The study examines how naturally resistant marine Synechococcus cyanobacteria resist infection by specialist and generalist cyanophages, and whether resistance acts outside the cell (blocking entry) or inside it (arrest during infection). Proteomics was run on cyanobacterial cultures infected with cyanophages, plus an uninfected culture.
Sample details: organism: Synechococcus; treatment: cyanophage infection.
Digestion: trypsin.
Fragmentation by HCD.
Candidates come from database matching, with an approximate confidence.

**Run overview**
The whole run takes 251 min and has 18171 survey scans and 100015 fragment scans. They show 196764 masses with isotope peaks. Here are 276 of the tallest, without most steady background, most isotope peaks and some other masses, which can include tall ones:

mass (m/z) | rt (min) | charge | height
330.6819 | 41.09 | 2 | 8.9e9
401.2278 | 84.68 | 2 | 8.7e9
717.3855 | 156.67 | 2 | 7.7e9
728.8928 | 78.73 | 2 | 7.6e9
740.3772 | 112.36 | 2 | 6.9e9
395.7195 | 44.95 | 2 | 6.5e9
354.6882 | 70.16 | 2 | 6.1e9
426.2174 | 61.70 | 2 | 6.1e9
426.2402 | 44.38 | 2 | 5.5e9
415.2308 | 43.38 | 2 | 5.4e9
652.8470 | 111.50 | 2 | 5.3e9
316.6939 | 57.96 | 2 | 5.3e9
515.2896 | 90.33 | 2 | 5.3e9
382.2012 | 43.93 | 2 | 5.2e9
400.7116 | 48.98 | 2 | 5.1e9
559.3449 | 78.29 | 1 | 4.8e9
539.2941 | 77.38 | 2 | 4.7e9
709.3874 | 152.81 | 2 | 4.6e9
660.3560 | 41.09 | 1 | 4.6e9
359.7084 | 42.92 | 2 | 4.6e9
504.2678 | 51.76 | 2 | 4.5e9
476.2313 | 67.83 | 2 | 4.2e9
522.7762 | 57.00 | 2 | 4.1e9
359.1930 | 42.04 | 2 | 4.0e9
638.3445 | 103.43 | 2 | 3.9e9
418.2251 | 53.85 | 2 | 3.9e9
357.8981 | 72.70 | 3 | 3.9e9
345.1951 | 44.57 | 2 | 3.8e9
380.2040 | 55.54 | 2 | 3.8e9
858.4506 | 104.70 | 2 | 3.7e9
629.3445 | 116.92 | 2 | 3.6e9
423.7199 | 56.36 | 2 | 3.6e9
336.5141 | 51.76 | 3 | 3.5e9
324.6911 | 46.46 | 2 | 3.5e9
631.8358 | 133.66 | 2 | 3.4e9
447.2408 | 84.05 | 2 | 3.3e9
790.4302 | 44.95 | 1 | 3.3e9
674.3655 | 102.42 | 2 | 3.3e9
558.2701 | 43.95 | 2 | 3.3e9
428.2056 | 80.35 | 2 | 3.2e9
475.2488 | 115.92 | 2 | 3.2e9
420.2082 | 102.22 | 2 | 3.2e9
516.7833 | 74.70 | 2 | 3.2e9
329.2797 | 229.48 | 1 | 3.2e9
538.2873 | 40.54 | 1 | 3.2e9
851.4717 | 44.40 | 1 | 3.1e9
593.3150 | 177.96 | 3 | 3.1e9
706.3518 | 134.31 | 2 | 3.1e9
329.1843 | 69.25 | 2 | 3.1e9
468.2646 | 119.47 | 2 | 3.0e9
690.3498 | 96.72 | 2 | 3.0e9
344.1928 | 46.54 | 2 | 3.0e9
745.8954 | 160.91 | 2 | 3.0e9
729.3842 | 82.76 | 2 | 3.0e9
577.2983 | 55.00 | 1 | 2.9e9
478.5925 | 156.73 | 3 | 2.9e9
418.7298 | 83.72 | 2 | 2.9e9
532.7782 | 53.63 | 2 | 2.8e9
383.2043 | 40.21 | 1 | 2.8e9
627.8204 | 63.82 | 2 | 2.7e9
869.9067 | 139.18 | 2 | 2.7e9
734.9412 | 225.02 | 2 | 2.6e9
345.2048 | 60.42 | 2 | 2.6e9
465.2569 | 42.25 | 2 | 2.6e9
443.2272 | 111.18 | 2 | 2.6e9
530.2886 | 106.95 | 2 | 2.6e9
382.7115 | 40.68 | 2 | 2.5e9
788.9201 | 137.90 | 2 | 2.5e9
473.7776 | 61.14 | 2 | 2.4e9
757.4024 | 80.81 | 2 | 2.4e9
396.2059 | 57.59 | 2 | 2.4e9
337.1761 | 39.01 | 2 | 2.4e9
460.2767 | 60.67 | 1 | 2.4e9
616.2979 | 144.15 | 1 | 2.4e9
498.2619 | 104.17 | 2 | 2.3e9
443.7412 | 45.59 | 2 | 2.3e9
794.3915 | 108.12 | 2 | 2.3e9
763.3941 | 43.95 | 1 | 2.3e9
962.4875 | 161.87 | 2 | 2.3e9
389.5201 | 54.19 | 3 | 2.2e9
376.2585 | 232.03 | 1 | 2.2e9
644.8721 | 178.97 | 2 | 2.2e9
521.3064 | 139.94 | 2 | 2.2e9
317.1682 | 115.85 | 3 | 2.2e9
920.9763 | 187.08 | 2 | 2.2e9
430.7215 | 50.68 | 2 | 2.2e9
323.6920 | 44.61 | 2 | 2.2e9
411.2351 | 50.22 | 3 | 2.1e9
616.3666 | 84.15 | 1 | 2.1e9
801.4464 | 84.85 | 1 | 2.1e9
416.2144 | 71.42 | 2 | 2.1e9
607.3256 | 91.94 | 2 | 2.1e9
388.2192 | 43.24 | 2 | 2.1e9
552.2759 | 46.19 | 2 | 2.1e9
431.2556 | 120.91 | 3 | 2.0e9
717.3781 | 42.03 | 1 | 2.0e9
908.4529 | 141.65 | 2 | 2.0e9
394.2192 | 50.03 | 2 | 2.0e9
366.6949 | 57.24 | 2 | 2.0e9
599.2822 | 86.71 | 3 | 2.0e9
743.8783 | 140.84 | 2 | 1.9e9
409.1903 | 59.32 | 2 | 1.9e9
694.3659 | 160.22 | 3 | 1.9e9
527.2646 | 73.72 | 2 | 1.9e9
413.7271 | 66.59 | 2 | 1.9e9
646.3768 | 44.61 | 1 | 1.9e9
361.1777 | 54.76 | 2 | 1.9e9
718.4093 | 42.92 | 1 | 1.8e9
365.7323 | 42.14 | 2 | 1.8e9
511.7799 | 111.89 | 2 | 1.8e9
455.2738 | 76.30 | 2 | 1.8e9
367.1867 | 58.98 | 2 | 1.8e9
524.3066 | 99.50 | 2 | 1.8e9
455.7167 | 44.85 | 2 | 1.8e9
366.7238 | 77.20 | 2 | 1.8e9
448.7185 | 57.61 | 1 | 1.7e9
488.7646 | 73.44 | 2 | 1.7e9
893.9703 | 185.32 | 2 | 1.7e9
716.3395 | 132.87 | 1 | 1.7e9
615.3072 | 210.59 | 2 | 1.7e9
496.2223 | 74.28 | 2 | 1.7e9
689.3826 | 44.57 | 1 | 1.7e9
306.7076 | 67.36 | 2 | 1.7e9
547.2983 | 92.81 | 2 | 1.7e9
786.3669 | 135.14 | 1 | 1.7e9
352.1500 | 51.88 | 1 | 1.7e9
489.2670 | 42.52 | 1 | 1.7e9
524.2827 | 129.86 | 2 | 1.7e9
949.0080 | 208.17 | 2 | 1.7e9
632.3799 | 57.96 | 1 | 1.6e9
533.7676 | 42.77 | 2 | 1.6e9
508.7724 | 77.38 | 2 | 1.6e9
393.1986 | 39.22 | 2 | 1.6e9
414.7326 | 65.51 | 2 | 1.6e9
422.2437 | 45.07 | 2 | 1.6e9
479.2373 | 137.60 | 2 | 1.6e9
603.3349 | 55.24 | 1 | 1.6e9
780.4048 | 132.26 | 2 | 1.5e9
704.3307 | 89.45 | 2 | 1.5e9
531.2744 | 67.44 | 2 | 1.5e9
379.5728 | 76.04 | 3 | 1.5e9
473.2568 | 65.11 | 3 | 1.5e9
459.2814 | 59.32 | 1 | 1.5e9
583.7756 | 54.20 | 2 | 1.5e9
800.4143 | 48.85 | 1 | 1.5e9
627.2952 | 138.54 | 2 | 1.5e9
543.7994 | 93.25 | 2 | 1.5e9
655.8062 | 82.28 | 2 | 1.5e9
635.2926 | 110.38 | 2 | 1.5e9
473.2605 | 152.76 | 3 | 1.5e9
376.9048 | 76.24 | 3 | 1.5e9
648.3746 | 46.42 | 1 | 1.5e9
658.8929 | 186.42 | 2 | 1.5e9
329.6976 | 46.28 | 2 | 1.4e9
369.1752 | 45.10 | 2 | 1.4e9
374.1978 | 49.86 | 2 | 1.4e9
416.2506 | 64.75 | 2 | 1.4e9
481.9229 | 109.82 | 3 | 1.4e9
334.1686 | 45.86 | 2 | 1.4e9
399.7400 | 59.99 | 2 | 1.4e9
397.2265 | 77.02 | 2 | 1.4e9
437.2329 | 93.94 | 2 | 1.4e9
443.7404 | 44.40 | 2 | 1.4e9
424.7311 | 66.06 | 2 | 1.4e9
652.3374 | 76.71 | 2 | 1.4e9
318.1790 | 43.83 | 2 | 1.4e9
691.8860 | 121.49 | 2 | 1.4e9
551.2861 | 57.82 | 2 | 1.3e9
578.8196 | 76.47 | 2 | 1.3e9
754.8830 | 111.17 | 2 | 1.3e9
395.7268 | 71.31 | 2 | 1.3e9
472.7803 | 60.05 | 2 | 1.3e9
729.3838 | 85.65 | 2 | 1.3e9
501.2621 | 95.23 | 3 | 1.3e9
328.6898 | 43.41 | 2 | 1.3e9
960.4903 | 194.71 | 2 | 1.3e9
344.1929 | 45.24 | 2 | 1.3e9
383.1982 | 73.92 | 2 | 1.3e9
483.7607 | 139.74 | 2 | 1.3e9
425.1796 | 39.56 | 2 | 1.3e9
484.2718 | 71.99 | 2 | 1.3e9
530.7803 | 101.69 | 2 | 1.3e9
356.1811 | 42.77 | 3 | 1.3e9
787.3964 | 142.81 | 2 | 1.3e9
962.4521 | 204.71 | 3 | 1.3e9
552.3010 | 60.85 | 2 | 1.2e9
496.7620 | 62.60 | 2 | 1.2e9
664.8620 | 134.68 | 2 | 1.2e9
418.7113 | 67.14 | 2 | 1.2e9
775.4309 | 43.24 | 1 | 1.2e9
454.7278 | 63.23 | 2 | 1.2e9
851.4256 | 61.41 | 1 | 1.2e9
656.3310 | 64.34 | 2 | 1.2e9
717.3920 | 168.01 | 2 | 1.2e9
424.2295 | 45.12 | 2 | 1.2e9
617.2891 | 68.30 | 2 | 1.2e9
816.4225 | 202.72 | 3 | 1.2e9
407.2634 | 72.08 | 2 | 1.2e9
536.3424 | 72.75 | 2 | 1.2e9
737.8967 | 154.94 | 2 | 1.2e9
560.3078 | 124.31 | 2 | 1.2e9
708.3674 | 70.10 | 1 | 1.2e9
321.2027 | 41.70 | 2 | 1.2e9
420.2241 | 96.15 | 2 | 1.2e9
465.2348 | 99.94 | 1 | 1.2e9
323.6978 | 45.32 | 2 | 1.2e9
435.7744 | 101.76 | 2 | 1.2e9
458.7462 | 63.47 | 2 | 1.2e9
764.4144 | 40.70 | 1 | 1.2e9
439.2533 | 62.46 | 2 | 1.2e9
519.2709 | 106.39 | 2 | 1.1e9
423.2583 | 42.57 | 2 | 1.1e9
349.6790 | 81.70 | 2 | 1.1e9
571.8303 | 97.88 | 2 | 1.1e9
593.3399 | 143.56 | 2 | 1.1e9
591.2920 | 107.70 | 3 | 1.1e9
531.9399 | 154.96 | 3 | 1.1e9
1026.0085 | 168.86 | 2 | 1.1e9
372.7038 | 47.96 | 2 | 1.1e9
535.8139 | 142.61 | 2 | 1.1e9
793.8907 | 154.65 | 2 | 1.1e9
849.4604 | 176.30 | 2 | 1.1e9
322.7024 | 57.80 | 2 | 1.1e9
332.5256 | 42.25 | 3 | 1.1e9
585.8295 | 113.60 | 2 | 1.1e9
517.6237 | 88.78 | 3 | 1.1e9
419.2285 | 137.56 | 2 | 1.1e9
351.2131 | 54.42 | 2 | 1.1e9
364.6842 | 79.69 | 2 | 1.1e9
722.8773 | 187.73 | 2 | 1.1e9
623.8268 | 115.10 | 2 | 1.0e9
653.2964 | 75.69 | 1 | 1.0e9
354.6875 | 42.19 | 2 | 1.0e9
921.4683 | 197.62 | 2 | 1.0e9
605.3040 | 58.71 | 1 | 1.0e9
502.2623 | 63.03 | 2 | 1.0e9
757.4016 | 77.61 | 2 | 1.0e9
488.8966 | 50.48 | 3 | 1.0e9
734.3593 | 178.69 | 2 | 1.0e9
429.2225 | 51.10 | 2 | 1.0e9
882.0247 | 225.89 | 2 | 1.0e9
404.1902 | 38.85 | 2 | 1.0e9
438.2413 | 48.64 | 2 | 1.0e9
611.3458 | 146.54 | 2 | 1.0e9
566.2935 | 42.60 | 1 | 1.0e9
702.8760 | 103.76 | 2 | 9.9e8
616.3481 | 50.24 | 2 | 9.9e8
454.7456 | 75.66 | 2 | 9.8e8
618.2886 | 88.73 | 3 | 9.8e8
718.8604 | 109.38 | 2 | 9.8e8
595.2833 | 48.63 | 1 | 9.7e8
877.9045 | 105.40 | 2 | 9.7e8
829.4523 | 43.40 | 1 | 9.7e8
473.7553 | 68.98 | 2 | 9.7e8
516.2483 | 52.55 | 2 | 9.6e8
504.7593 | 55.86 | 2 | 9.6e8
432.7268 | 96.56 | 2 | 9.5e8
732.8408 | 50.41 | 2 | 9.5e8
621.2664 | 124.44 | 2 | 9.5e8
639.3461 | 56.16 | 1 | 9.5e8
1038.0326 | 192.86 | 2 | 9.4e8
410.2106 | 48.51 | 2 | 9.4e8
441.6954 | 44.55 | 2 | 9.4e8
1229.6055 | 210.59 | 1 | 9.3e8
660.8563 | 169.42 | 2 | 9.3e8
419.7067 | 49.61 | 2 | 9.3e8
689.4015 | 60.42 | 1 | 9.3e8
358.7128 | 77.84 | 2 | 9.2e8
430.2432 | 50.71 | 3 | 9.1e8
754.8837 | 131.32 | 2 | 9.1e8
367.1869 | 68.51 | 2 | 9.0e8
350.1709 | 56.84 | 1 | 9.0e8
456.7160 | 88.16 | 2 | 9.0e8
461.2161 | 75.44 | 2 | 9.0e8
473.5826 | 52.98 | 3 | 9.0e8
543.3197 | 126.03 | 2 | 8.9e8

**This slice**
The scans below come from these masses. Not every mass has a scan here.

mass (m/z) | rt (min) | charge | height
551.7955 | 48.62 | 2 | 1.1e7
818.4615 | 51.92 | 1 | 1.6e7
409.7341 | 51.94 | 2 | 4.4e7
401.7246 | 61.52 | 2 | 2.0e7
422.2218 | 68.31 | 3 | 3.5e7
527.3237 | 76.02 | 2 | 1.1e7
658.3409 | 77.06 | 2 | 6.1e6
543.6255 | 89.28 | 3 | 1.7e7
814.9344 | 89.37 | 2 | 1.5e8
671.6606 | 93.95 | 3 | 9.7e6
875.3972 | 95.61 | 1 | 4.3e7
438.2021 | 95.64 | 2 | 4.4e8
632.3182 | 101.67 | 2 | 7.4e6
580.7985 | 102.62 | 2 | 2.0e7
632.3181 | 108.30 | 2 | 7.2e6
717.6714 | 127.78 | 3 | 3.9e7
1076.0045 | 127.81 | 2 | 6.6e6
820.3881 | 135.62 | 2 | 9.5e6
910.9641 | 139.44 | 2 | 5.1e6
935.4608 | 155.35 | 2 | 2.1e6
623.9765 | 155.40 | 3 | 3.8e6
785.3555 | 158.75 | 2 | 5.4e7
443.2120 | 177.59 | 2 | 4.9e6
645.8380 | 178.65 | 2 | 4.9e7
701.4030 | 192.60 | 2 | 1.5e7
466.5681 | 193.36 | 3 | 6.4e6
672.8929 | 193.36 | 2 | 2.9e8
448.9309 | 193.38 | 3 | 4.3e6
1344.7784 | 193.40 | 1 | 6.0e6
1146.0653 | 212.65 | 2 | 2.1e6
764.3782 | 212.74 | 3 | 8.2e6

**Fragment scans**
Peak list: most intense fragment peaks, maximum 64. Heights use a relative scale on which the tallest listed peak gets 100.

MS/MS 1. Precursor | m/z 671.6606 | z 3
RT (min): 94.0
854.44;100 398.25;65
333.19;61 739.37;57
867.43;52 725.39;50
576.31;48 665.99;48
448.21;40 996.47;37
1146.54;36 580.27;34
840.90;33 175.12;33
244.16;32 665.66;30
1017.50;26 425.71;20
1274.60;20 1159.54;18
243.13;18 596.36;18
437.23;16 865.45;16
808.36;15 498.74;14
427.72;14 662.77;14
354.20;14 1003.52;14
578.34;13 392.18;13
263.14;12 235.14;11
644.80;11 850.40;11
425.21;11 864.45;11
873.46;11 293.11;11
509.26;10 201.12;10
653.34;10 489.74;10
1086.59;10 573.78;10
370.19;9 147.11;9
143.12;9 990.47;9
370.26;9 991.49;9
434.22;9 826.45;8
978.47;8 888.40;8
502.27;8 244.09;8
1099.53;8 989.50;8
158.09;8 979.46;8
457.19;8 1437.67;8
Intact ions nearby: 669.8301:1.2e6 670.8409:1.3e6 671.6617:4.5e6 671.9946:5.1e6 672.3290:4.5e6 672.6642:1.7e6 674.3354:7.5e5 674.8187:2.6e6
Likeliest peptide: RAGIPTEEYEQYKDGTR
Conf.: 0.99
Next best: none in contention
Ions assigned: 175.12 = y1+, 333.19 = y3+, 448.21 = y4+, 576.31 = y5+, 739.37 = y6+, 370.19 = y6++, 867.43 = y7+, 434.22 = y7++, 996.47 = y8+, 498.74 = y8++, 1159.54 = y9+, 580.27 = y9++, 644.80 = y10++, 808.36 = y13++, 398.25 = b4+, 596.36 = b6+, 725.39 = b7+, 854.44 = b8+, 427.72 = b8++, 1017.50 = b9+, 509.26 = b9++, 1146.54 = b10+, 573.78 = b10++, 1274.60 = b11+, 1437.67 = b12+, 840.90 = b14++, 158.09 = y1-NH3+, 850.40 = y7-NH3+, 425.21 = y7-H2O++, 425.71 = y7-NH3++, 978.47 = y8-H2O+, 489.74 = y8-H2O++, 578.34 = b6-H2O+, 354.20 = b7-H2O++, 370.26 = a4+, 826.45 = a8+, 989.50 = a9+, 665.66 = p-H2O+++, 665.99 = p-NH3+++, 293.11 = int. EY, 457.19 = int. PTEE

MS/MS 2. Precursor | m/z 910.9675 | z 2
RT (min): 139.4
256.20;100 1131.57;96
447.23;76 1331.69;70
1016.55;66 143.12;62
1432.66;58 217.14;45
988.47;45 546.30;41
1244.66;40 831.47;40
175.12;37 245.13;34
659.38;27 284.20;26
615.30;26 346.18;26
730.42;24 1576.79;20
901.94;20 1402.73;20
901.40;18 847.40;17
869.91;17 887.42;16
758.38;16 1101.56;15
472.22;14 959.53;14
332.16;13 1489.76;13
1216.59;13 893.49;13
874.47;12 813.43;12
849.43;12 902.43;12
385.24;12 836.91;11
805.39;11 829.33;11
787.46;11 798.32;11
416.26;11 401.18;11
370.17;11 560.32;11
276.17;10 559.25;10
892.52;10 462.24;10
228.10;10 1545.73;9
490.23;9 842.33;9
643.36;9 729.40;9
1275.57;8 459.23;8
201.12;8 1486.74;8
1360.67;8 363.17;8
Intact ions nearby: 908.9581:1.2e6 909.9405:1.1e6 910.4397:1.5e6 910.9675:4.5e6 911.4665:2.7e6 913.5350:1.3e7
Likeliest peptide: MLSSASLDGQTALVTGGGR
Conf.: 0.90
Next best: none in contention
Ions assigned: 175.12 = y1+, 346.18 = y4+, 447.23 = y5+, 546.30 = y6+, 659.38 = y7+, 730.42 = y8+, 831.47 = y9+, 959.53 = y10+, 1016.55 = y11+, 1131.57 = y12+, 1244.66 = y13+, 1331.69 = y14+, 1402.73 = y15+, 1489.76 = y16+, 1576.79 = y17+, 245.13 = b2+, 332.16 = b3+, 490.23 = b5+, 401.18 = b4-H2O+, 472.22 = b5-H2O+, 559.25 = b6-H2O+, 217.14 = a2+, 462.24 = a5+, 201.12 = int. LS, 284.20 = int. ALV, 385.24 = int. TALV

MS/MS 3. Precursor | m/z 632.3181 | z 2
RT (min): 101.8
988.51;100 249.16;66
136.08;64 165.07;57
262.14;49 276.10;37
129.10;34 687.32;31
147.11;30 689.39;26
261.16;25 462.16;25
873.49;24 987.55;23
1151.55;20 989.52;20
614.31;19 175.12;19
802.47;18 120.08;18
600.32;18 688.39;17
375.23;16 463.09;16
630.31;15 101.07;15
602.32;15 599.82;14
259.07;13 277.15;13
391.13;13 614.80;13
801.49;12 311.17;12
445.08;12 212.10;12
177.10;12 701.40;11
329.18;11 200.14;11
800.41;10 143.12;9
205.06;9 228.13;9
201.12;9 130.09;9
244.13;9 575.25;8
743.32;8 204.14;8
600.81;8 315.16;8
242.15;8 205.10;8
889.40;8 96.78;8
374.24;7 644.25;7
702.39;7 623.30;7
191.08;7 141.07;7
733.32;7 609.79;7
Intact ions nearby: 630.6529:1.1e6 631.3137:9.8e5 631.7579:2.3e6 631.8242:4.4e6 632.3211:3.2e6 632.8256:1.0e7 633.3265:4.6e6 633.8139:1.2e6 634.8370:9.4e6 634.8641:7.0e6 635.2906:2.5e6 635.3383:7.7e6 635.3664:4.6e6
Likeliest peptide: M[+15.9949]QDAITNVINK picked at isotope +1
Conf.: 0.50
Next best: M[+15.9949]QDAITNVIN[+0.9840]K [0.30]; M[+15.9949]QDAITN[+0.9840]VINK [0.10]
Ions assigned for the leading candidate: 147.11 = y1+, 261.16 = y2+, 374.24 = y3+, 688.39 = y6+, 801.49 = y7+, 987.55 = y9+, 276.10 = b2+, 391.13 = b3+, 462.16 = b4+, 575.25 = b5+, 889.40 = b8+, 129.10 = y1-H2O+, 130.09 = y1-NH3+, 244.13 = y2-NH3+, 212.10 = b2-CH4SO+, 259.07 = b2-NH3+, 623.30 = p-NH3++, 311.17 = int. ITN-H2O, 315.16 = int. TNV, 329.18 = int. ITN, 101.07 = immonium Q

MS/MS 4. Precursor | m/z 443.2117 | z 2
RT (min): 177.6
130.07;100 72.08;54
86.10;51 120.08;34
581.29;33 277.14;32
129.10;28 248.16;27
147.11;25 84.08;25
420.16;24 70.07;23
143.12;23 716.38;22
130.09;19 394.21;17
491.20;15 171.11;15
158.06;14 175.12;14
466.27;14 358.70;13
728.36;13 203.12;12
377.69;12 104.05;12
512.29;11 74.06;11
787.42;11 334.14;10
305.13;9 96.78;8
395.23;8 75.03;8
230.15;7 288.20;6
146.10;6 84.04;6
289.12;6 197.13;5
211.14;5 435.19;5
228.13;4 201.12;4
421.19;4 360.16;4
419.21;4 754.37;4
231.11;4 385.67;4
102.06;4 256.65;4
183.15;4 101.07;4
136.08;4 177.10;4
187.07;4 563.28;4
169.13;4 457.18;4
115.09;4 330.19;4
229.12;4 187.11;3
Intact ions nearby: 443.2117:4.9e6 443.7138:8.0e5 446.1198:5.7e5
Likeliest peptide: [+26.0157]-MFDAFTK
Conf.: 0.90
Next best: none in contention
Ions assigned: 147.11 = y1+, 248.16 = y2+, 395.23 = y3+, 466.27 = y4+, 581.29 = y5+, 728.36 = y6+, 158.06 = b1+, 305.13 = b2+, 420.16 = b3+, 491.20 = b4+, 129.10 = y1-H2O+, 130.09 = y1-NH3+, 230.15 = y2-H2O+, 563.28 = y5-H2O+, 130.07 = a1+, 277.14 = a2+, 187.07 = int. DA, 334.14 = int. FDA, 435.19 = int. DAFT, 74.06 = immonium T, 84.08 = immonium K-NH3, 104.05 = immonium M, 120.08 = immonium F

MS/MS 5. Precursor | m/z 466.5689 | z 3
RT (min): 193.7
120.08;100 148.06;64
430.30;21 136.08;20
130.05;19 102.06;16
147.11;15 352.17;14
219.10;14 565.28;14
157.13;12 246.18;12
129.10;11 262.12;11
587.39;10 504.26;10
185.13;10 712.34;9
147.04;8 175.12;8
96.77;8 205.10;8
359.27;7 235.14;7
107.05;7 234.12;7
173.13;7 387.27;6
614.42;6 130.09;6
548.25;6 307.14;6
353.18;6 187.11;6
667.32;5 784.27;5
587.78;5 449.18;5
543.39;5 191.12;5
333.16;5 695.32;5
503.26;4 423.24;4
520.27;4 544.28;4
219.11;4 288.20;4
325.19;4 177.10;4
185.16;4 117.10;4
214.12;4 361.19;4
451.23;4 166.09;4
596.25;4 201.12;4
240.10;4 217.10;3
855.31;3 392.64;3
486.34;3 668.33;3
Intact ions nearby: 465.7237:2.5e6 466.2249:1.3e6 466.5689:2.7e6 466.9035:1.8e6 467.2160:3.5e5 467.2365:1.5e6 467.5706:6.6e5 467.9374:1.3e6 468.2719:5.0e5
Likeliest peptide: VYEPLEAIALVK + an iron(III) ion in place of three protons (+52.911 Da) (site open)
Conf.: 0.90
Next best: none in contention
Ions assigned: 147.11 = y1+, 246.18 = y2+, 359.27 = y3+, 430.30 = y4+, 543.39 = y5+, 614.42 = y6+, 784.27 = b6+, 855.31 = b7+, 129.10 = y1-H2O+, 130.09 = y1-NH3+, 235.14 = a2+, 102.06 = immonium E, 136.08 = immonium Y

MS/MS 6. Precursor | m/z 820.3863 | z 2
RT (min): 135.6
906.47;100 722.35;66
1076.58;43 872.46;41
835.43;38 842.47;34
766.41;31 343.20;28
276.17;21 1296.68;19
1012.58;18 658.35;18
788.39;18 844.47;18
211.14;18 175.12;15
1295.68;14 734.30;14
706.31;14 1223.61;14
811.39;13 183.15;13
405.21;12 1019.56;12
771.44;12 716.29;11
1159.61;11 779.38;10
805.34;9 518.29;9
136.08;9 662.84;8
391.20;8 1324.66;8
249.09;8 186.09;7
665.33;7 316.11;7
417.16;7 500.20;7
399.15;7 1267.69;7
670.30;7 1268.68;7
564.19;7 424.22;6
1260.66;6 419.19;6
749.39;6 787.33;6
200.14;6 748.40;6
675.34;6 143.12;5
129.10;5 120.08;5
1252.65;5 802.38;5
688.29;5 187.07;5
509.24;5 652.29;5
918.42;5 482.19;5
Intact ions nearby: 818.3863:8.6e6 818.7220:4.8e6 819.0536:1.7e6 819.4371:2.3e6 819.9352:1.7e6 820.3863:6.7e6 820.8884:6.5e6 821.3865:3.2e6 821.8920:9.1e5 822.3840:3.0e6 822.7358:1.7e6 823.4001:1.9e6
Likeliest peptide: no confident match

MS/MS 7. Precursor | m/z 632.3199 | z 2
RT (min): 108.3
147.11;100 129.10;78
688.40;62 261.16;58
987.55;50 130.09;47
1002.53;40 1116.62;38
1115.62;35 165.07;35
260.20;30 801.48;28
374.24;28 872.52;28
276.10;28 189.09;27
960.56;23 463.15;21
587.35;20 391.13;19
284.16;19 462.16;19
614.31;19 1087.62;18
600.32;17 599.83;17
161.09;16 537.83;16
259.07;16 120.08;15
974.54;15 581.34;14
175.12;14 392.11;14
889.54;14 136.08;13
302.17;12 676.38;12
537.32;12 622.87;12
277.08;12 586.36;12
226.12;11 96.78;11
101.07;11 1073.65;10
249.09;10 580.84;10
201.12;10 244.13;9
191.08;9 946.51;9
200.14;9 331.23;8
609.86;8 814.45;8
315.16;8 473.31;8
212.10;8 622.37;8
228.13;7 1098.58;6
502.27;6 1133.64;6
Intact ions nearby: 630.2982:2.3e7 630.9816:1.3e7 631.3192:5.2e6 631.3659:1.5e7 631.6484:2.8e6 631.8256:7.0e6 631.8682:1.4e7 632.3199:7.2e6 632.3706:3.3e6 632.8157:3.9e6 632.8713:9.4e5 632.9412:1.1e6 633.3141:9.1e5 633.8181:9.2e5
Likeliest peptide: M[+15.9949]QDAITNVINK picked at isotope +1
Conf.: 0.85
Next best: anything else [0.15]
Ions assigned: 147.11 = y1+, 261.16 = y2+, 374.24 = y3+, 473.31 = y4+, 587.35 = y5+, 688.40 = y6+, 801.48 = y7+, 872.52 = y8+, 987.55 = y9+, 276.10 = b2+, 391.13 = b3+, 462.16 = b4+, 129.10 = y1-H2O+, 130.09 = y1-NH3+, 244.13 = y2-NH3+, 1098.58 = y10-NH3+, 212.10 = b2-CH4SO+, 259.07 = b2-NH3+, 599.83 = p-CH4SO++, 200.14 = int. IN-CO, 228.13 = int. IN, 315.16 = int. TNV, 101.07 = immonium Q, 600.32 = p-CH4SO++ isotope

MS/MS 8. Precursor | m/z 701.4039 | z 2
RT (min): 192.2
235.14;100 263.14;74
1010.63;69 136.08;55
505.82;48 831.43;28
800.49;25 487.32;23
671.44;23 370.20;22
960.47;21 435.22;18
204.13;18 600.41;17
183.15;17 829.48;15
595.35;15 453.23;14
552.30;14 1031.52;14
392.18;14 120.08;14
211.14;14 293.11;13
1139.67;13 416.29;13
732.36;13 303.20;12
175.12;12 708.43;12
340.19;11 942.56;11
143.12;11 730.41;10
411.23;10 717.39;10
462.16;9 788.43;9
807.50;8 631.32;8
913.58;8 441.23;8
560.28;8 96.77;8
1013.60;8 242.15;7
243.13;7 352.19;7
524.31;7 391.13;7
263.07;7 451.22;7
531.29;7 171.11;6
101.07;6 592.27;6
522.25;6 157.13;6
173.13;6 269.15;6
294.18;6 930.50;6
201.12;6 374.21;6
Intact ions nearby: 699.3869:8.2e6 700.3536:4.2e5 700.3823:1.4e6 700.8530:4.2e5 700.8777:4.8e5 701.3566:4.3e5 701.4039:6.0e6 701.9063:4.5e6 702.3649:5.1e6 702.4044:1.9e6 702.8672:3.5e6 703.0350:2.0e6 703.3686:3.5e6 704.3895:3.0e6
Likeliest peptide: unassigned

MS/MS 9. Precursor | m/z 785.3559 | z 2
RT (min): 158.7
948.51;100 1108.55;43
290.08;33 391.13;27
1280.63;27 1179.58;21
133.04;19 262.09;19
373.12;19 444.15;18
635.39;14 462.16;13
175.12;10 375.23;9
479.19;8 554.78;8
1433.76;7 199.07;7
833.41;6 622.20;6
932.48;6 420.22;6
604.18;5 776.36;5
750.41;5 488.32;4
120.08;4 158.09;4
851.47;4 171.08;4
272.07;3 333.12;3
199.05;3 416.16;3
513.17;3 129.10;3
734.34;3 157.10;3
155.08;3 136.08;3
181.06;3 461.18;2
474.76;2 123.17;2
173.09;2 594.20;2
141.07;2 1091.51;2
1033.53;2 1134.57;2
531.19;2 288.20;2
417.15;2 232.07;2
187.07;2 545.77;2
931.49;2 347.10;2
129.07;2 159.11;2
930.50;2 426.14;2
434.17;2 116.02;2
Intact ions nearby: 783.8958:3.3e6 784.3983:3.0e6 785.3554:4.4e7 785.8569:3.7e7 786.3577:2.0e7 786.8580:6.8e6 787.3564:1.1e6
Likeliest peptide: C[+57.0215]ETAC[+57.0215]PTDFLSIR
Conf.: 0.99
Next best: none in contention
Ions assigned: 175.12 = y1+, 288.20 = y2+, 375.23 = y3+, 488.32 = y4+, 635.39 = y5+, 750.41 = y6+, 851.47 = y7+, 948.51 = y8+, 474.76 = y8++, 1108.55 = y9+, 554.78 = y9++, 1179.58 = y10+, 1280.63 = y11+, 290.08 = b2+, 391.13 = b3+, 462.16 = b4+, 622.20 = b5+, 158.09 = y1-NH3+, 930.50 = y8-H2O+, 931.49 = y8-NH3+, 1091.51 = y9-NH3+, 545.77 = y9-H2O++, 272.07 = b2-H2O+, 373.12 = b3-H2O+, 444.15 = b4-H2O+, 604.18 = b5-H2O+, 133.04 = a1+, 262.09 = a2+, 434.17 = a4+, 594.20 = a5+, 776.36 = p-H2O++, 155.08 = int. TA-H2O, 173.09 = int. TA, 232.07 = int. AC[+57.0215], 333.12 = int. TAC[+57.0215], 120.08 = immonium F

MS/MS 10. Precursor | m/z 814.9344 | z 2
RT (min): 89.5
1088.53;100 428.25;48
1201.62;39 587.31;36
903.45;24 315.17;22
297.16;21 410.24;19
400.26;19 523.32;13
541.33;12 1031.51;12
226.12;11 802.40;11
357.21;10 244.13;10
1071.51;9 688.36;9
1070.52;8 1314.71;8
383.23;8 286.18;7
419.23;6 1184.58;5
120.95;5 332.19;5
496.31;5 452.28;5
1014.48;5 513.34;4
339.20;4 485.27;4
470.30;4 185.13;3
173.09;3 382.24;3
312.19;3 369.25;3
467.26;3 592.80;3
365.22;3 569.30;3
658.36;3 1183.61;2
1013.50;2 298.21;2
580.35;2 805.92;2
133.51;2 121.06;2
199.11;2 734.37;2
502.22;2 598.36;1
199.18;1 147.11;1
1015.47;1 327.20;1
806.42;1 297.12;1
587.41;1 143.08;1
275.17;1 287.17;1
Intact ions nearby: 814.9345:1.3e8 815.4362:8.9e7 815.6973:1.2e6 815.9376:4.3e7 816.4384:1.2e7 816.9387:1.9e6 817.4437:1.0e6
Likeliest peptide: AATALIGQTNTPASGGAK
Conf.: 0.99
Next best: none in contention
Ions assigned: 147.11 = y1+, 275.17 = y3+, 332.19 = y4+, 419.23 = y5+, 587.31 = y7+, 688.36 = y8+, 802.40 = y9+, 903.45 = y10+, 1031.51 = y11+, 1088.53 = y12+, 1201.62 = y13+, 1314.71 = y14+, 143.08 = b2+, 244.13 = b3+, 315.17 = b4+, 428.25 = b5+, 541.33 = b6+, 598.36 = b7+, 569.30 = y7-H2O+, 1013.50 = y11-H2O+, 1014.48 = y11-NH3+, 1070.52 = y12-H2O+, 1071.51 = y12-NH3+, 1183.61 = y13-H2O+, 1184.58 = y13-NH3+, 592.80 = y13-NH3++, 226.12 = b3-H2O+, 297.16 = b4-H2O+, 410.24 = b5-H2O+, 523.32 = b6-H2O+, 580.35 = b7-H2O+, 287.17 = a4+, 400.26 = a5+, 513.34 = a6+, 805.92 = p-H2O++, 806.42 = p-NH3++, 173.09 = int. AT, 185.13 = int. AL, 199.11 = int. TP, 286.18 = int. TAL, 298.21 = int. ALI, 357.21 = int. ATAL

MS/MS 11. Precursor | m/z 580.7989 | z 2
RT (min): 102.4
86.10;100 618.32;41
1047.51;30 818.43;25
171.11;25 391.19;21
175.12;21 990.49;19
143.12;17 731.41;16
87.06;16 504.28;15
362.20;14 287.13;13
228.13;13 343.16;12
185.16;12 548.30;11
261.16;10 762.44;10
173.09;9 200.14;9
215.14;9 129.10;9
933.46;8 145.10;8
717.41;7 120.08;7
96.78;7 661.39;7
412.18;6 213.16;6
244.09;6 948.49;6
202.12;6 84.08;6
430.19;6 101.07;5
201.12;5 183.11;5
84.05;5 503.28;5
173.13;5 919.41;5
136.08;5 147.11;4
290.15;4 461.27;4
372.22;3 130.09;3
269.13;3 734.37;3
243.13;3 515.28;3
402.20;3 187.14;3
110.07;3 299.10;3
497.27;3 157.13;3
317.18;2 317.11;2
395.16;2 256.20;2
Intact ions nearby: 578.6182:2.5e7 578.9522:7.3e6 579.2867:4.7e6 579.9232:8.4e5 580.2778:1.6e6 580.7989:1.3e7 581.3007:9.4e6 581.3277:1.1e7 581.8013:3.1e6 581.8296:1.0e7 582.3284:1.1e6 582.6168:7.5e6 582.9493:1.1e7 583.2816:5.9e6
Likeliest peptide: LGGDSINITDR
Conf.: 0.99
Next best: none in contention
Ions assigned: 175.12 = y1+, 290.15 = y2+, 391.19 = y3+, 504.28 = y4+, 618.32 = y5+, 731.41 = y6+, 818.43 = y7+, 933.46 = y8+, 990.49 = y9+, 1047.51 = y10+, 171.11 = b2+, 228.13 = b3+, 343.16 = b4+, 430.19 = b5+, 412.18 = b5-H2O+, 143.12 = a2+, 200.14 = a3+, 402.20 = a5+, 173.13 = int. SI-CO, 183.11 = int. SI-H2O, 187.14 = int. IT-CO, 201.12 = int. SI, 215.14 = int. IT, 317.11 = int. GGDS, 86.10 = immonium L/I, 87.06 = immonium N

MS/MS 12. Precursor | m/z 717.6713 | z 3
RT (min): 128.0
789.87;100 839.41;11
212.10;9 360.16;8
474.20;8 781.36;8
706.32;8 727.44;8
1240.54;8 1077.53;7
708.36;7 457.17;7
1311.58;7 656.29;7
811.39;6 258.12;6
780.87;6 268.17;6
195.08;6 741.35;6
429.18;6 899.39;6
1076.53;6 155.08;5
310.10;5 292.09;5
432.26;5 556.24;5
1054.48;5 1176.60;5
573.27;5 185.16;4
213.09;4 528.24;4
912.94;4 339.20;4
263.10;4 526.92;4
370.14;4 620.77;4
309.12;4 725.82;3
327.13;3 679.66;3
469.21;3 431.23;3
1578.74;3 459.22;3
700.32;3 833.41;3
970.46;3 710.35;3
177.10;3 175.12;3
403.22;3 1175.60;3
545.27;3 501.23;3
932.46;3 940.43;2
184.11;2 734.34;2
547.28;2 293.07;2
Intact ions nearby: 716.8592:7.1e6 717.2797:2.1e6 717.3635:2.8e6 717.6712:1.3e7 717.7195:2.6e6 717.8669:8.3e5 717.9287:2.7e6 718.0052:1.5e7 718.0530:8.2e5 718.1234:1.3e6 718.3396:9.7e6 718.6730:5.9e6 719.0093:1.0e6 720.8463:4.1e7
Likeliest peptide: NPDFVPGIAGENETYDREK
Conf.: 0.99
Next best: none in contention
Ions assigned: 432.26 = y3+, 547.28 = y4+, 710.35 = y5+, 811.39 = y6+, 940.43 = y7+, 1054.48 = y8+, 1240.54 = y10+, 620.77 = y10++, 1311.58 = y11+, 656.29 = y11++, 741.35 = y13++, 1578.74 = y14+, 789.87 = y14++, 839.41 = y15++, 912.94 = y16++, 970.46 = y17++, 679.66 = y18+++, 212.10 = b2+, 327.13 = b3+, 474.20 = b4+, 573.27 = b5+, 780.87 = y14-H2O++, 781.36 = y14-NH3++, 195.08 = b2-NH3+, 309.12 = b3-H2O+, 310.10 = b3-NH3+, 457.17 = b4-NH3+, 556.24 = b5-NH3+, 184.11 = a2+, 545.27 = a5+, 155.08 = int. PG, 213.09 = int. PD, 263.10 = int. DF, 268.17 = int. PGI, 339.20 = int. PGIA, 360.16 = int. PDF, 459.22 = int. PDFV

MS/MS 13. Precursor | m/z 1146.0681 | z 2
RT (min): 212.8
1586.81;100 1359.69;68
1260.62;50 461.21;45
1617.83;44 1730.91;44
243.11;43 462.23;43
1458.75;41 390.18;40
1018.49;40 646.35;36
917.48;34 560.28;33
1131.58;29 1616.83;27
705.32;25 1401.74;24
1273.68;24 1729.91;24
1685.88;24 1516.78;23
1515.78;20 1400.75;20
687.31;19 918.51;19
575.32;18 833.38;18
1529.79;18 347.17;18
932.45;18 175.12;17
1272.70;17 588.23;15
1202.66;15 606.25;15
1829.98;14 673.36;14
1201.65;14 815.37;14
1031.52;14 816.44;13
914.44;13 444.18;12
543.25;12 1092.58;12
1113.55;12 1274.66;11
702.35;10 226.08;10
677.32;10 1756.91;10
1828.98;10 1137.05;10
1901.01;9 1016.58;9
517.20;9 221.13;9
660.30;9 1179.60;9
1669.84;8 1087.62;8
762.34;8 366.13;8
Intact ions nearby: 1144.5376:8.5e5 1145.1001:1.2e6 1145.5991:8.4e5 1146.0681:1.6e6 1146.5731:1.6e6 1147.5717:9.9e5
Likeliest peptide: GFGASDAVGAVVELTTNNQLGDR
Conf.: 0.99
Next best: none in contention
Ions assigned: 175.12 = y1+, 347.17 = y3+, 702.35 = y6+, 1018.49 = y9+, 1131.58 = y10+, 1260.62 = y11+, 1359.69 = y12+, 1458.75 = y13+, 1529.79 = y14+, 1586.81 = y15+, 1685.88 = y16+, 1756.91 = y17+, 606.25 = b7+, 705.32 = b8+, 762.34 = b9+, 833.38 = b10+, 932.45 = b11+, 1031.52 = b12+, 517.20 = b6-H2O+, 687.31 = b8-H2O+, 815.37 = b10-H2O+, 914.44 = b11-H2O+, 677.32 = a8+, 1137.05 = p-H2O++, 243.11 = int. NQ

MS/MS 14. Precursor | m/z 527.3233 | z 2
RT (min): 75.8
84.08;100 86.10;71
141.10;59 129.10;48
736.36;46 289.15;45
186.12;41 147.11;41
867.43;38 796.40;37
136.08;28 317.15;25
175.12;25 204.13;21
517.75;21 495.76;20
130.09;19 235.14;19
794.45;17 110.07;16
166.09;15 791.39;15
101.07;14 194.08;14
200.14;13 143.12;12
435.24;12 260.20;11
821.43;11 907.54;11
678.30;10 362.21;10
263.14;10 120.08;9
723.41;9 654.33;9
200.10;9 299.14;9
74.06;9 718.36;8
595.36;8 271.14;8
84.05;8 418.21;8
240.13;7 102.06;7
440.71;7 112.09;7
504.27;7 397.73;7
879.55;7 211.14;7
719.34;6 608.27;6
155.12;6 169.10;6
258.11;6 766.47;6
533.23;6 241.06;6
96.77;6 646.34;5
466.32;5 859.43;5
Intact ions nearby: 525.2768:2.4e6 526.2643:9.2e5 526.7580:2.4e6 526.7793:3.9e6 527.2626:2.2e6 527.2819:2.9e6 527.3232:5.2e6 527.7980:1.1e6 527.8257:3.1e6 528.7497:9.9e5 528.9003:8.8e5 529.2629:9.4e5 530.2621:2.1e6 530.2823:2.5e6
Likeliest peptide: RIPVEQALK
Conf.: 0.98
Next best: none in contention
Ions assigned: 147.11 = y1+, 260.20 = y2+, 466.32 = b4+, 595.36 = b5+, 723.41 = b6+, 362.21 = b6++, 794.45 = b7+, 397.73 = b7++, 907.54 = b8+, 129.10 = y1-H2O+, 130.09 = y1-NH3+, 84.05 = immonium E-H2O, 84.08 = immonium K-NH3, 86.10 = immonium L/I, 101.07 = immonium Q, 102.06 = immonium E, 112.09 = immonium R-NH3

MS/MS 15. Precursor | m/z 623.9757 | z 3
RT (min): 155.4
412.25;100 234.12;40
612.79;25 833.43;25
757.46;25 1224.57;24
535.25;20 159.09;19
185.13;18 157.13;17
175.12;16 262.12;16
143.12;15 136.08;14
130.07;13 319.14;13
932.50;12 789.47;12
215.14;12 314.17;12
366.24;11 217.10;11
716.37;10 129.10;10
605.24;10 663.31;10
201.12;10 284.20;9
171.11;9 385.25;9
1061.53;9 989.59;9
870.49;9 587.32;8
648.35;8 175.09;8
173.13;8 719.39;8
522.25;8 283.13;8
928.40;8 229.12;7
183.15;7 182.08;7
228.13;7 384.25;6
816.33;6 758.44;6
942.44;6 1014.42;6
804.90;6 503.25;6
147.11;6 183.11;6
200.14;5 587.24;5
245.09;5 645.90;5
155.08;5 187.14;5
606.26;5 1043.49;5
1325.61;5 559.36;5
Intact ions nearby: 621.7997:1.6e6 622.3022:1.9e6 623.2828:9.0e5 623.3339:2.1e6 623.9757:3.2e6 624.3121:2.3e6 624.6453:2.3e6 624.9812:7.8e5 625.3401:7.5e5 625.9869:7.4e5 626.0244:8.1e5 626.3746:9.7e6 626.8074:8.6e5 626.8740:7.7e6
Likeliest peptide: NFGLLTPIEQHHAETY
Conf.: 0.90
Next best: none in contention
Ions assigned: 182.08 = y1+, 283.13 = y2+, 1014.42 = y8+, 1224.57 = y10+, 612.79 = y10++, 1325.61 = y11+, 663.31 = y11++, 804.90 = y14++, 262.12 = b2+, 319.14 = b3+, 245.09 = b2-NH3+, 234.12 = a2+, 284.20 = int. GLL, 385.25 = int. GLLT, 136.08 = immonium Y

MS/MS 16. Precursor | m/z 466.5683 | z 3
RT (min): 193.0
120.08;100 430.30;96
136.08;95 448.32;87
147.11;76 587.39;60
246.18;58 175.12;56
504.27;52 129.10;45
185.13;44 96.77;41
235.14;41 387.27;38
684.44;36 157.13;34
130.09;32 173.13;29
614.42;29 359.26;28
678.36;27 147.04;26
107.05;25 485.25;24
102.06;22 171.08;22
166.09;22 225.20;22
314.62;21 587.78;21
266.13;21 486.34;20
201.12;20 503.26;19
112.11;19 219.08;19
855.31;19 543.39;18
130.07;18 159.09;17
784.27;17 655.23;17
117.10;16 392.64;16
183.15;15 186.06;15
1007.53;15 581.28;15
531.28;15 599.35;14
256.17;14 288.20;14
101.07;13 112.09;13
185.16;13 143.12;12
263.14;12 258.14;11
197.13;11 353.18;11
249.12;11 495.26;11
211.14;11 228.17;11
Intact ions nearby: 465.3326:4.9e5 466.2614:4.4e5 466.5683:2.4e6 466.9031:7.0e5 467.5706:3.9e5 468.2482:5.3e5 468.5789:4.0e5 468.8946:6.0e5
Same precursor as scan 5. Shared peaks include scan 5's b6+, b7+, y1+, y2+, y3+, y4+, y5+ and y6+.
Likeliest peptide: VYEPLEAIALVK and an iron(III) ion in place of three protons (+52.911 Da), position not fixed by the fragments
Conf.: 0.90
Next best: none in contention
Ions assigned: 147.11 = y1+, 246.18 = y2+, 359.26 = y3+, 430.30 = y4+, 543.39 = y5+, 614.42 = y6+, 263.14 = b2+, 655.23 = b5+, 784.27 = b6+, 855.31 = b7+, 129.10 = y1-H2O+, 130.09 = y1-NH3+, 228.17 = y2-H2O+, 235.14 = a2+, 256.17 = int. AIA, 102.06 = immonium E, 136.08 = immonium Y

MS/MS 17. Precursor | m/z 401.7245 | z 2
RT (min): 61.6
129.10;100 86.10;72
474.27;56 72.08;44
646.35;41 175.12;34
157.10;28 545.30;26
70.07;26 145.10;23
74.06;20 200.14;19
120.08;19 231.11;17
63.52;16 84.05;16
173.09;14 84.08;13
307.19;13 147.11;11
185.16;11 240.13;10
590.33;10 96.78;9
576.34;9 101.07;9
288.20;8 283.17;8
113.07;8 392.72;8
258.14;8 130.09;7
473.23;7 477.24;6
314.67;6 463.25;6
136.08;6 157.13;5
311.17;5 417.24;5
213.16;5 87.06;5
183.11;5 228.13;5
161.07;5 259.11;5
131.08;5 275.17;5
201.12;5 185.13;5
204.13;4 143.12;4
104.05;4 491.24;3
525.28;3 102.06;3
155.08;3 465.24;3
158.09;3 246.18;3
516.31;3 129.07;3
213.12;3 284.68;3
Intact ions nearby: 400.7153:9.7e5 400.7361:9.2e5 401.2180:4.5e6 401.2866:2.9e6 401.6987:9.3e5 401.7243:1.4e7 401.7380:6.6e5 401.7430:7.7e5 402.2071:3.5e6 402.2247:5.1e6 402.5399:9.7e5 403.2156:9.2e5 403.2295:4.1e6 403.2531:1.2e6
Likeliest peptide: GVTAGLER
Conf.: 0.98
Next best: none in contention
Ions assigned: 175.12 = y1+, 417.24 = y3+, 474.27 = y4+, 545.30 = y5+, 646.35 = y6+, 157.10 = b2+, 258.14 = b3+, 158.09 = y1-NH3+, 314.67 = y6-H2O++, 240.13 = b3-H2O+, 311.17 = b4-H2O+, 129.10 = a2+, 392.72 = p-H2O++, 101.07 = int. AG-CO, 129.07 = int. AG, 145.10 = int. TA-CO, 155.08 = int. TA-H2O, 173.09 = int. TA, 183.11 = int. VT-H2O, 201.12 = int. VT, 72.08 = immonium V, 74.06 = immonium T, 84.05 = immonium E-H2O, 86.10 = immonium L/I, 102.06 = immonium E

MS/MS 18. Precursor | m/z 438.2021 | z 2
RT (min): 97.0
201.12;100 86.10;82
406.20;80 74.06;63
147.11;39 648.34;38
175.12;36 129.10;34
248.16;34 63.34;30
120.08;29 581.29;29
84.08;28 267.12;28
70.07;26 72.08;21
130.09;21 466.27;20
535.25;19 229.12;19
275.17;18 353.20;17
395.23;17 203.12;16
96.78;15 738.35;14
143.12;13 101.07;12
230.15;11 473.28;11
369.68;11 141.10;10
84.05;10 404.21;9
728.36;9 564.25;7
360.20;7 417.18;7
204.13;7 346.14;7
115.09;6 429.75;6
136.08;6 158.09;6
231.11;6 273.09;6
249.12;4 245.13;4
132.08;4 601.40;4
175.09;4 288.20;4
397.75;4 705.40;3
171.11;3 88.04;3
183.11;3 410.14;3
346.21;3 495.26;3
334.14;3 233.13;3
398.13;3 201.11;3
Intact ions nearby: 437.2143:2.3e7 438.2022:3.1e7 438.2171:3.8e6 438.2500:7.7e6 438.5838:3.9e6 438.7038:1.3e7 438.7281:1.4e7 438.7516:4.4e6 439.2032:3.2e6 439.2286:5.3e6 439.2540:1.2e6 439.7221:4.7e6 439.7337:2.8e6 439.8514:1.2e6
Compared with scan 4, this peptide measures about 10.02 Da lighter. Recurring here: that scan's y1+, y2+, y3+, y4+, y5+ and y6+. Shifted by that mass: that scan's b3+ to 410.14.
Likeliest peptide: M[+15.9949]FDAFTK
Conf.: 0.99
Next best: none in contention
Ions assigned: 147.11 = y1+, 248.16 = y2+, 395.23 = y3+, 466.27 = y4+, 581.29 = y5+, 728.36 = y6+, 410.14 = b3+, 129.10 = y1-H2O+, 130.09 = y1-NH3+, 230.15 = y2-H2O+, 231.11 = b2-CH4SO+, 346.14 = b3-CH4SO+, 417.18 = b4-CH4SO+, 564.25 = b5-CH4SO+, 267.12 = a2+, 406.20 = p-CH4SO++, 334.14 = int. FDA, 74.06 = immonium T, 84.08 = immonium K-NH3, 88.04 = immonium D, 120.08 = immonium F

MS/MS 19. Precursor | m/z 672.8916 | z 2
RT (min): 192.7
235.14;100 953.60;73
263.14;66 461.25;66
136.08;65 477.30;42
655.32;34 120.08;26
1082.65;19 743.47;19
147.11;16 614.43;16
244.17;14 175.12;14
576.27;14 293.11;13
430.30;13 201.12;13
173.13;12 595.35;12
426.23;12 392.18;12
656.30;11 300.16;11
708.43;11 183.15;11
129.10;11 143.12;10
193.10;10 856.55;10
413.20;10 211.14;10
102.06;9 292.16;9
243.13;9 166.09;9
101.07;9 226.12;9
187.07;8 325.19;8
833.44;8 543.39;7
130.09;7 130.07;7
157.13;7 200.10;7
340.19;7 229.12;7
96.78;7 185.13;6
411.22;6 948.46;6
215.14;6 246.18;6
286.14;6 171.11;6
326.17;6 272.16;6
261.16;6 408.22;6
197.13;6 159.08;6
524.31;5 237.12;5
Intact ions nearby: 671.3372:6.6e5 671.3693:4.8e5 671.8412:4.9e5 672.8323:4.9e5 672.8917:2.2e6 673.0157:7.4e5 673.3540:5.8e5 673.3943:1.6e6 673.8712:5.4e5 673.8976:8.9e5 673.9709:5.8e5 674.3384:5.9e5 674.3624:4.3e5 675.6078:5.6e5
Compared with scan 16, this peptide measures about 52.91 Da lighter. Recurring here: that scan's b2+, y1+, y2+, y4+, y5+ and y6+.
Likeliest peptide: VYEPLEAIALVK
Conf.: 0.99
Next best: none in contention
Ions assigned: 147.11 = y1+, 246.18 = y2+, 430.30 = y4+, 543.39 = y5+, 614.43 = y6+, 743.47 = y7+, 856.55 = y8+, 953.60 = y9+, 477.30 = y9++, 1082.65 = y10+, 263.14 = b2+, 392.18 = b3+, 129.10 = y1-H2O+, 130.09 = y1-NH3+, 235.14 = a2+, 157.13 = int. AI-CO, 183.15 = int. PL-CO, 185.13 = int. AI, 211.14 = int. PL, 215.14 = int. LE-CO, 243.13 = int. LE, 293.11 = int. YE, 340.19 = int. EPL, 411.22 = int. PLEA, 524.31 = int. PLEAI, 595.35 = int. PLEAIA, 102.06 = immonium E, 136.08 = immonium Y

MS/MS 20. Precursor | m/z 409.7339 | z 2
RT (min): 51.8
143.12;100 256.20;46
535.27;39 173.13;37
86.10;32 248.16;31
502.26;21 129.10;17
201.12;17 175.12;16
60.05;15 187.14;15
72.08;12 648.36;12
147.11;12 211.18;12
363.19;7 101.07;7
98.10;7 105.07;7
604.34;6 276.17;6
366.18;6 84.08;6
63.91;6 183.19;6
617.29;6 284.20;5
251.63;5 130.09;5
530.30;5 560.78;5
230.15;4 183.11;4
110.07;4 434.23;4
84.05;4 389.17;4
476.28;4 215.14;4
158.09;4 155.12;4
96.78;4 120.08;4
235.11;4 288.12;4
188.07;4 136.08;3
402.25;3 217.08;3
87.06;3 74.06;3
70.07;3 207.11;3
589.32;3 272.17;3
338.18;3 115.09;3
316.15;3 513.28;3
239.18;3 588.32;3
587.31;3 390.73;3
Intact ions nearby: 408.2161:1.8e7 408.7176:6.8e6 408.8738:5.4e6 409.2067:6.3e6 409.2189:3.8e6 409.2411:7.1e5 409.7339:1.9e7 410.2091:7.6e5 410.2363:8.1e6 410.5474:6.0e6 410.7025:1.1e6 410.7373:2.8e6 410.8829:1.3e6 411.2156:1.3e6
Likeliest peptide: [+57.0215]-LITADTK
Conf.: 0.85
Next best: anything else [0.15]
Ions assigned: 147.11 = y1+, 248.16 = y2+, 363.19 = y3+, 434.23 = y4+, 535.27 = y5+, 648.36 = y6+, 284.20 = b2+, 129.10 = y1-H2O+, 130.09 = y1-NH3+, 230.15 = y2-H2O+, 143.12 = a1+, 256.20 = a2+, 187.14 = int. IT-CO, 215.14 = int. IT, 217.08 = int. DT, 288.12 = int. TAD, 389.17 = int. TADT, 74.06 = immonium T, 84.08 = immonium K-NH3, 86.10 = immonium L/I

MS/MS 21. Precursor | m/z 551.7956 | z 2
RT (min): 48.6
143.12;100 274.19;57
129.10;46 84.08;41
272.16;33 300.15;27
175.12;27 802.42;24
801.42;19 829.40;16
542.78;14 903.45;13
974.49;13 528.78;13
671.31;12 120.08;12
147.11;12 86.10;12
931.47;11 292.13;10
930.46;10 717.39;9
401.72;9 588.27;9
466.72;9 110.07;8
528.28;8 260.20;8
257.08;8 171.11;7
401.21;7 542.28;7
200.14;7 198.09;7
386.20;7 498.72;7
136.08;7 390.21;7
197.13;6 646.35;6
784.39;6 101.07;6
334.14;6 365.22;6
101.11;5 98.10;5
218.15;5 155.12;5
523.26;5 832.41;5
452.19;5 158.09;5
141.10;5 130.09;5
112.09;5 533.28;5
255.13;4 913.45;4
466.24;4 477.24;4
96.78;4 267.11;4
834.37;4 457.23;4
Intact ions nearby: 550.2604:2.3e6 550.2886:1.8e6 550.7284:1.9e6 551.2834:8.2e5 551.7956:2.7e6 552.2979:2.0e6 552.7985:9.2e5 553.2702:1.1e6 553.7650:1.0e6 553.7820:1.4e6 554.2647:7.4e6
Likeliest peptide: KAADATGVDVR
Conf.: 0.99
Next best: none in contention
Ions assigned: 175.12 = y1+, 274.19 = y2+, 646.35 = y6+, 717.39 = y7+, 832.41 = y8+, 903.45 = y9+, 974.49 = y10+, 200.14 = b2+, 386.20 = b4+, 829.40 = b9+, 158.09 = y1-NH3+, 528.28 = y5-NH3+, 101.11 = a1+, 84.08 = immonium K-NH3, 112.09 = immonium R-NH3

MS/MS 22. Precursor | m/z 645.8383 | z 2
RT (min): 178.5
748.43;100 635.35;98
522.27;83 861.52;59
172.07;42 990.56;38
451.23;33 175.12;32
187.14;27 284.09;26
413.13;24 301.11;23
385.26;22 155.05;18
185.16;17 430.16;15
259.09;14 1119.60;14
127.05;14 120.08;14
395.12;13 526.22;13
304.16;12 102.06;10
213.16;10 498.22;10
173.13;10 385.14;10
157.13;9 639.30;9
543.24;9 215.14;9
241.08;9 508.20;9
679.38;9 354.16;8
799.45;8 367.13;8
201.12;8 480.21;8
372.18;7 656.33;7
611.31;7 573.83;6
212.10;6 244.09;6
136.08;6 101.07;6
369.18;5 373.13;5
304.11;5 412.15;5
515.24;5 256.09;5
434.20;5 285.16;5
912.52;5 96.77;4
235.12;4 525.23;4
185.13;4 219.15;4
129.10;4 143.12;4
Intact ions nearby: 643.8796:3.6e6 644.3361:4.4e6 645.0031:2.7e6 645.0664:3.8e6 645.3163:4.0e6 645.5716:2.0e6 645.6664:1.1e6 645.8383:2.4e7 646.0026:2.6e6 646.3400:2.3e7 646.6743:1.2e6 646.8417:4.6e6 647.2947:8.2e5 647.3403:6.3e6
Likeliest peptide: GNEELLLAFER
Conf.: 0.99
Next best: none in contention
Ions assigned: 175.12 = y1+, 304.16 = y2+, 451.23 = y3+, 522.27 = y4+, 635.35 = y5+, 748.43 = y6+, 861.52 = y7+, 990.56 = y8+, 1119.60 = y9+, 172.07 = b2+, 301.11 = b3+, 430.16 = b4+, 543.24 = b5+, 656.33 = b6+, 434.20 = y3-NH3+, 155.05 = b2-NH3+, 284.09 = b3-NH3+, 412.15 = b4-H2O+, 413.13 = b4-NH3+, 525.23 = b5-H2O+, 526.22 = b5-NH3+, 639.30 = b6-NH3+, 515.24 = a5+, 157.13 = int. LA-CO, 185.13 = int. LA, 241.08 = int. EE-H2O, 244.09 = int. NE, 259.09 = int. EE, 354.16 = int. EEL-H2O, 372.18 = int. EEL, 373.13 = int. NEE, 102.06 = immonium E, 120.08 = immonium F

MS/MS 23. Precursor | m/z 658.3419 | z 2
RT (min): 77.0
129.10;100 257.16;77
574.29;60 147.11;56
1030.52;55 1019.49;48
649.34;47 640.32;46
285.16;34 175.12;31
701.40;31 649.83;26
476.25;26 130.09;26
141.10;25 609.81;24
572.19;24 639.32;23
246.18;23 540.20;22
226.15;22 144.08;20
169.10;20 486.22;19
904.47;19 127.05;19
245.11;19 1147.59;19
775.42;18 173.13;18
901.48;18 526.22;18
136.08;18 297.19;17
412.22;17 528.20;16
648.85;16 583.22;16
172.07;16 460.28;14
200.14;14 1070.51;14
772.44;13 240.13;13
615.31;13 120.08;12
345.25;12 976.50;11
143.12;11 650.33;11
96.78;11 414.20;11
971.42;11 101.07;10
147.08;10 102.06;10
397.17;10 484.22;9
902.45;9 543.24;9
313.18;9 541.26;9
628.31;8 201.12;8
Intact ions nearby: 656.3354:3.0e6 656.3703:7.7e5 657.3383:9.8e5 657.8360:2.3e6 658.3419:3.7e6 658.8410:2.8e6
Likeliest peptide: PAKDESIDDVVK
Conf.: 0.99
Next best: none in contention
Ions assigned: 147.11 = y1+, 246.18 = y2+, 345.25 = y3+, 460.28 = y4+, 775.42 = y7+, 904.47 = y8+, 1019.49 = y9+, 1147.59 = y10+, 574.29 = y10++, 609.81 = y11++, 169.10 = b2+, 297.19 = b3+, 412.22 = b4+, 541.26 = b5+, 971.42 = b9+, 486.22 = b9++, 1070.51 = b10+, 129.10 = y1-H2O+, 130.09 = y1-NH3+, 141.10 = a2+, 649.34 = p-H2O++, 649.83 = p-NH3++, 102.06 = immonium E

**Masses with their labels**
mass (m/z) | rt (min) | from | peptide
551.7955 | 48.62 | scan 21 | KAADATGVDVR
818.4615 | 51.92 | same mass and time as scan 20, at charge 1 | [+57.0215]-LITADTK
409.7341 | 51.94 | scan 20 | [+57.0215]-LITADTK
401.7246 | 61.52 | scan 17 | GVTAGLER
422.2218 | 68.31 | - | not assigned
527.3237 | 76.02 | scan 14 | RIPVEQALK
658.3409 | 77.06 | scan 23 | PAKDESIDDVVK
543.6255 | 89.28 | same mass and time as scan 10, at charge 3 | AATALIGQTNTPASGGAK
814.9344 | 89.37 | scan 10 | AATALIGQTNTPASGGAK
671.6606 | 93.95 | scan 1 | RAGIPTEEYEQYKDGTR
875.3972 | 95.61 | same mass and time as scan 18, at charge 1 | M[+15.9949]FDAFTK
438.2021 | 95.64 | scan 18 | M[+15.9949]FDAFTK
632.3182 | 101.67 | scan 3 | M[+15.9949]QDAITNVINK picked at isotope +1 (modification uncertain)
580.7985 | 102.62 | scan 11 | LGGDSINITDR
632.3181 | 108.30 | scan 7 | M[+15.9949]QDAITNVINK picked at isotope +1
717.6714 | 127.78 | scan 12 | NPDFVPGIAGENETYDREK
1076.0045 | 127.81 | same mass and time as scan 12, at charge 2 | NPDFVPGIAGENETYDREK
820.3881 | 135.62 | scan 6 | not assigned
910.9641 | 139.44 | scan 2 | MLSSASLDGQTALVTGGGR
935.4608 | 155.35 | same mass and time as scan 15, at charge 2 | NFGLLTPIEQHHAETY
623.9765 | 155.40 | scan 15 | NFGLLTPIEQHHAETY
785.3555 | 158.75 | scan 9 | C[+57.0215]ETAC[+57.0215]PTDFLSIR
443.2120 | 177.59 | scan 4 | [+26.0157]-MFDAFTK
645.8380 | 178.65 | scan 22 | GNEELLLAFER
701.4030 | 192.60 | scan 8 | not assigned
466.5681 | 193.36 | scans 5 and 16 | VYEPLEAIALVK, carrying an iron(III) ion in place of three protons (+52.911 Da) at an undetermined site
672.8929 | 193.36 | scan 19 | VYEPLEAIALVK
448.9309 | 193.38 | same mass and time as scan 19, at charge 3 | VYEPLEAIALVK
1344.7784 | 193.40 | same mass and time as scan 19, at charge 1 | VYEPLEAIALVK
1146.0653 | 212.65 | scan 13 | GFGASDAVGAVVELTTNNQLGDR
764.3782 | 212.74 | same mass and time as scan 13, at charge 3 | GFGASDAVGAVVELTTNNQLGDR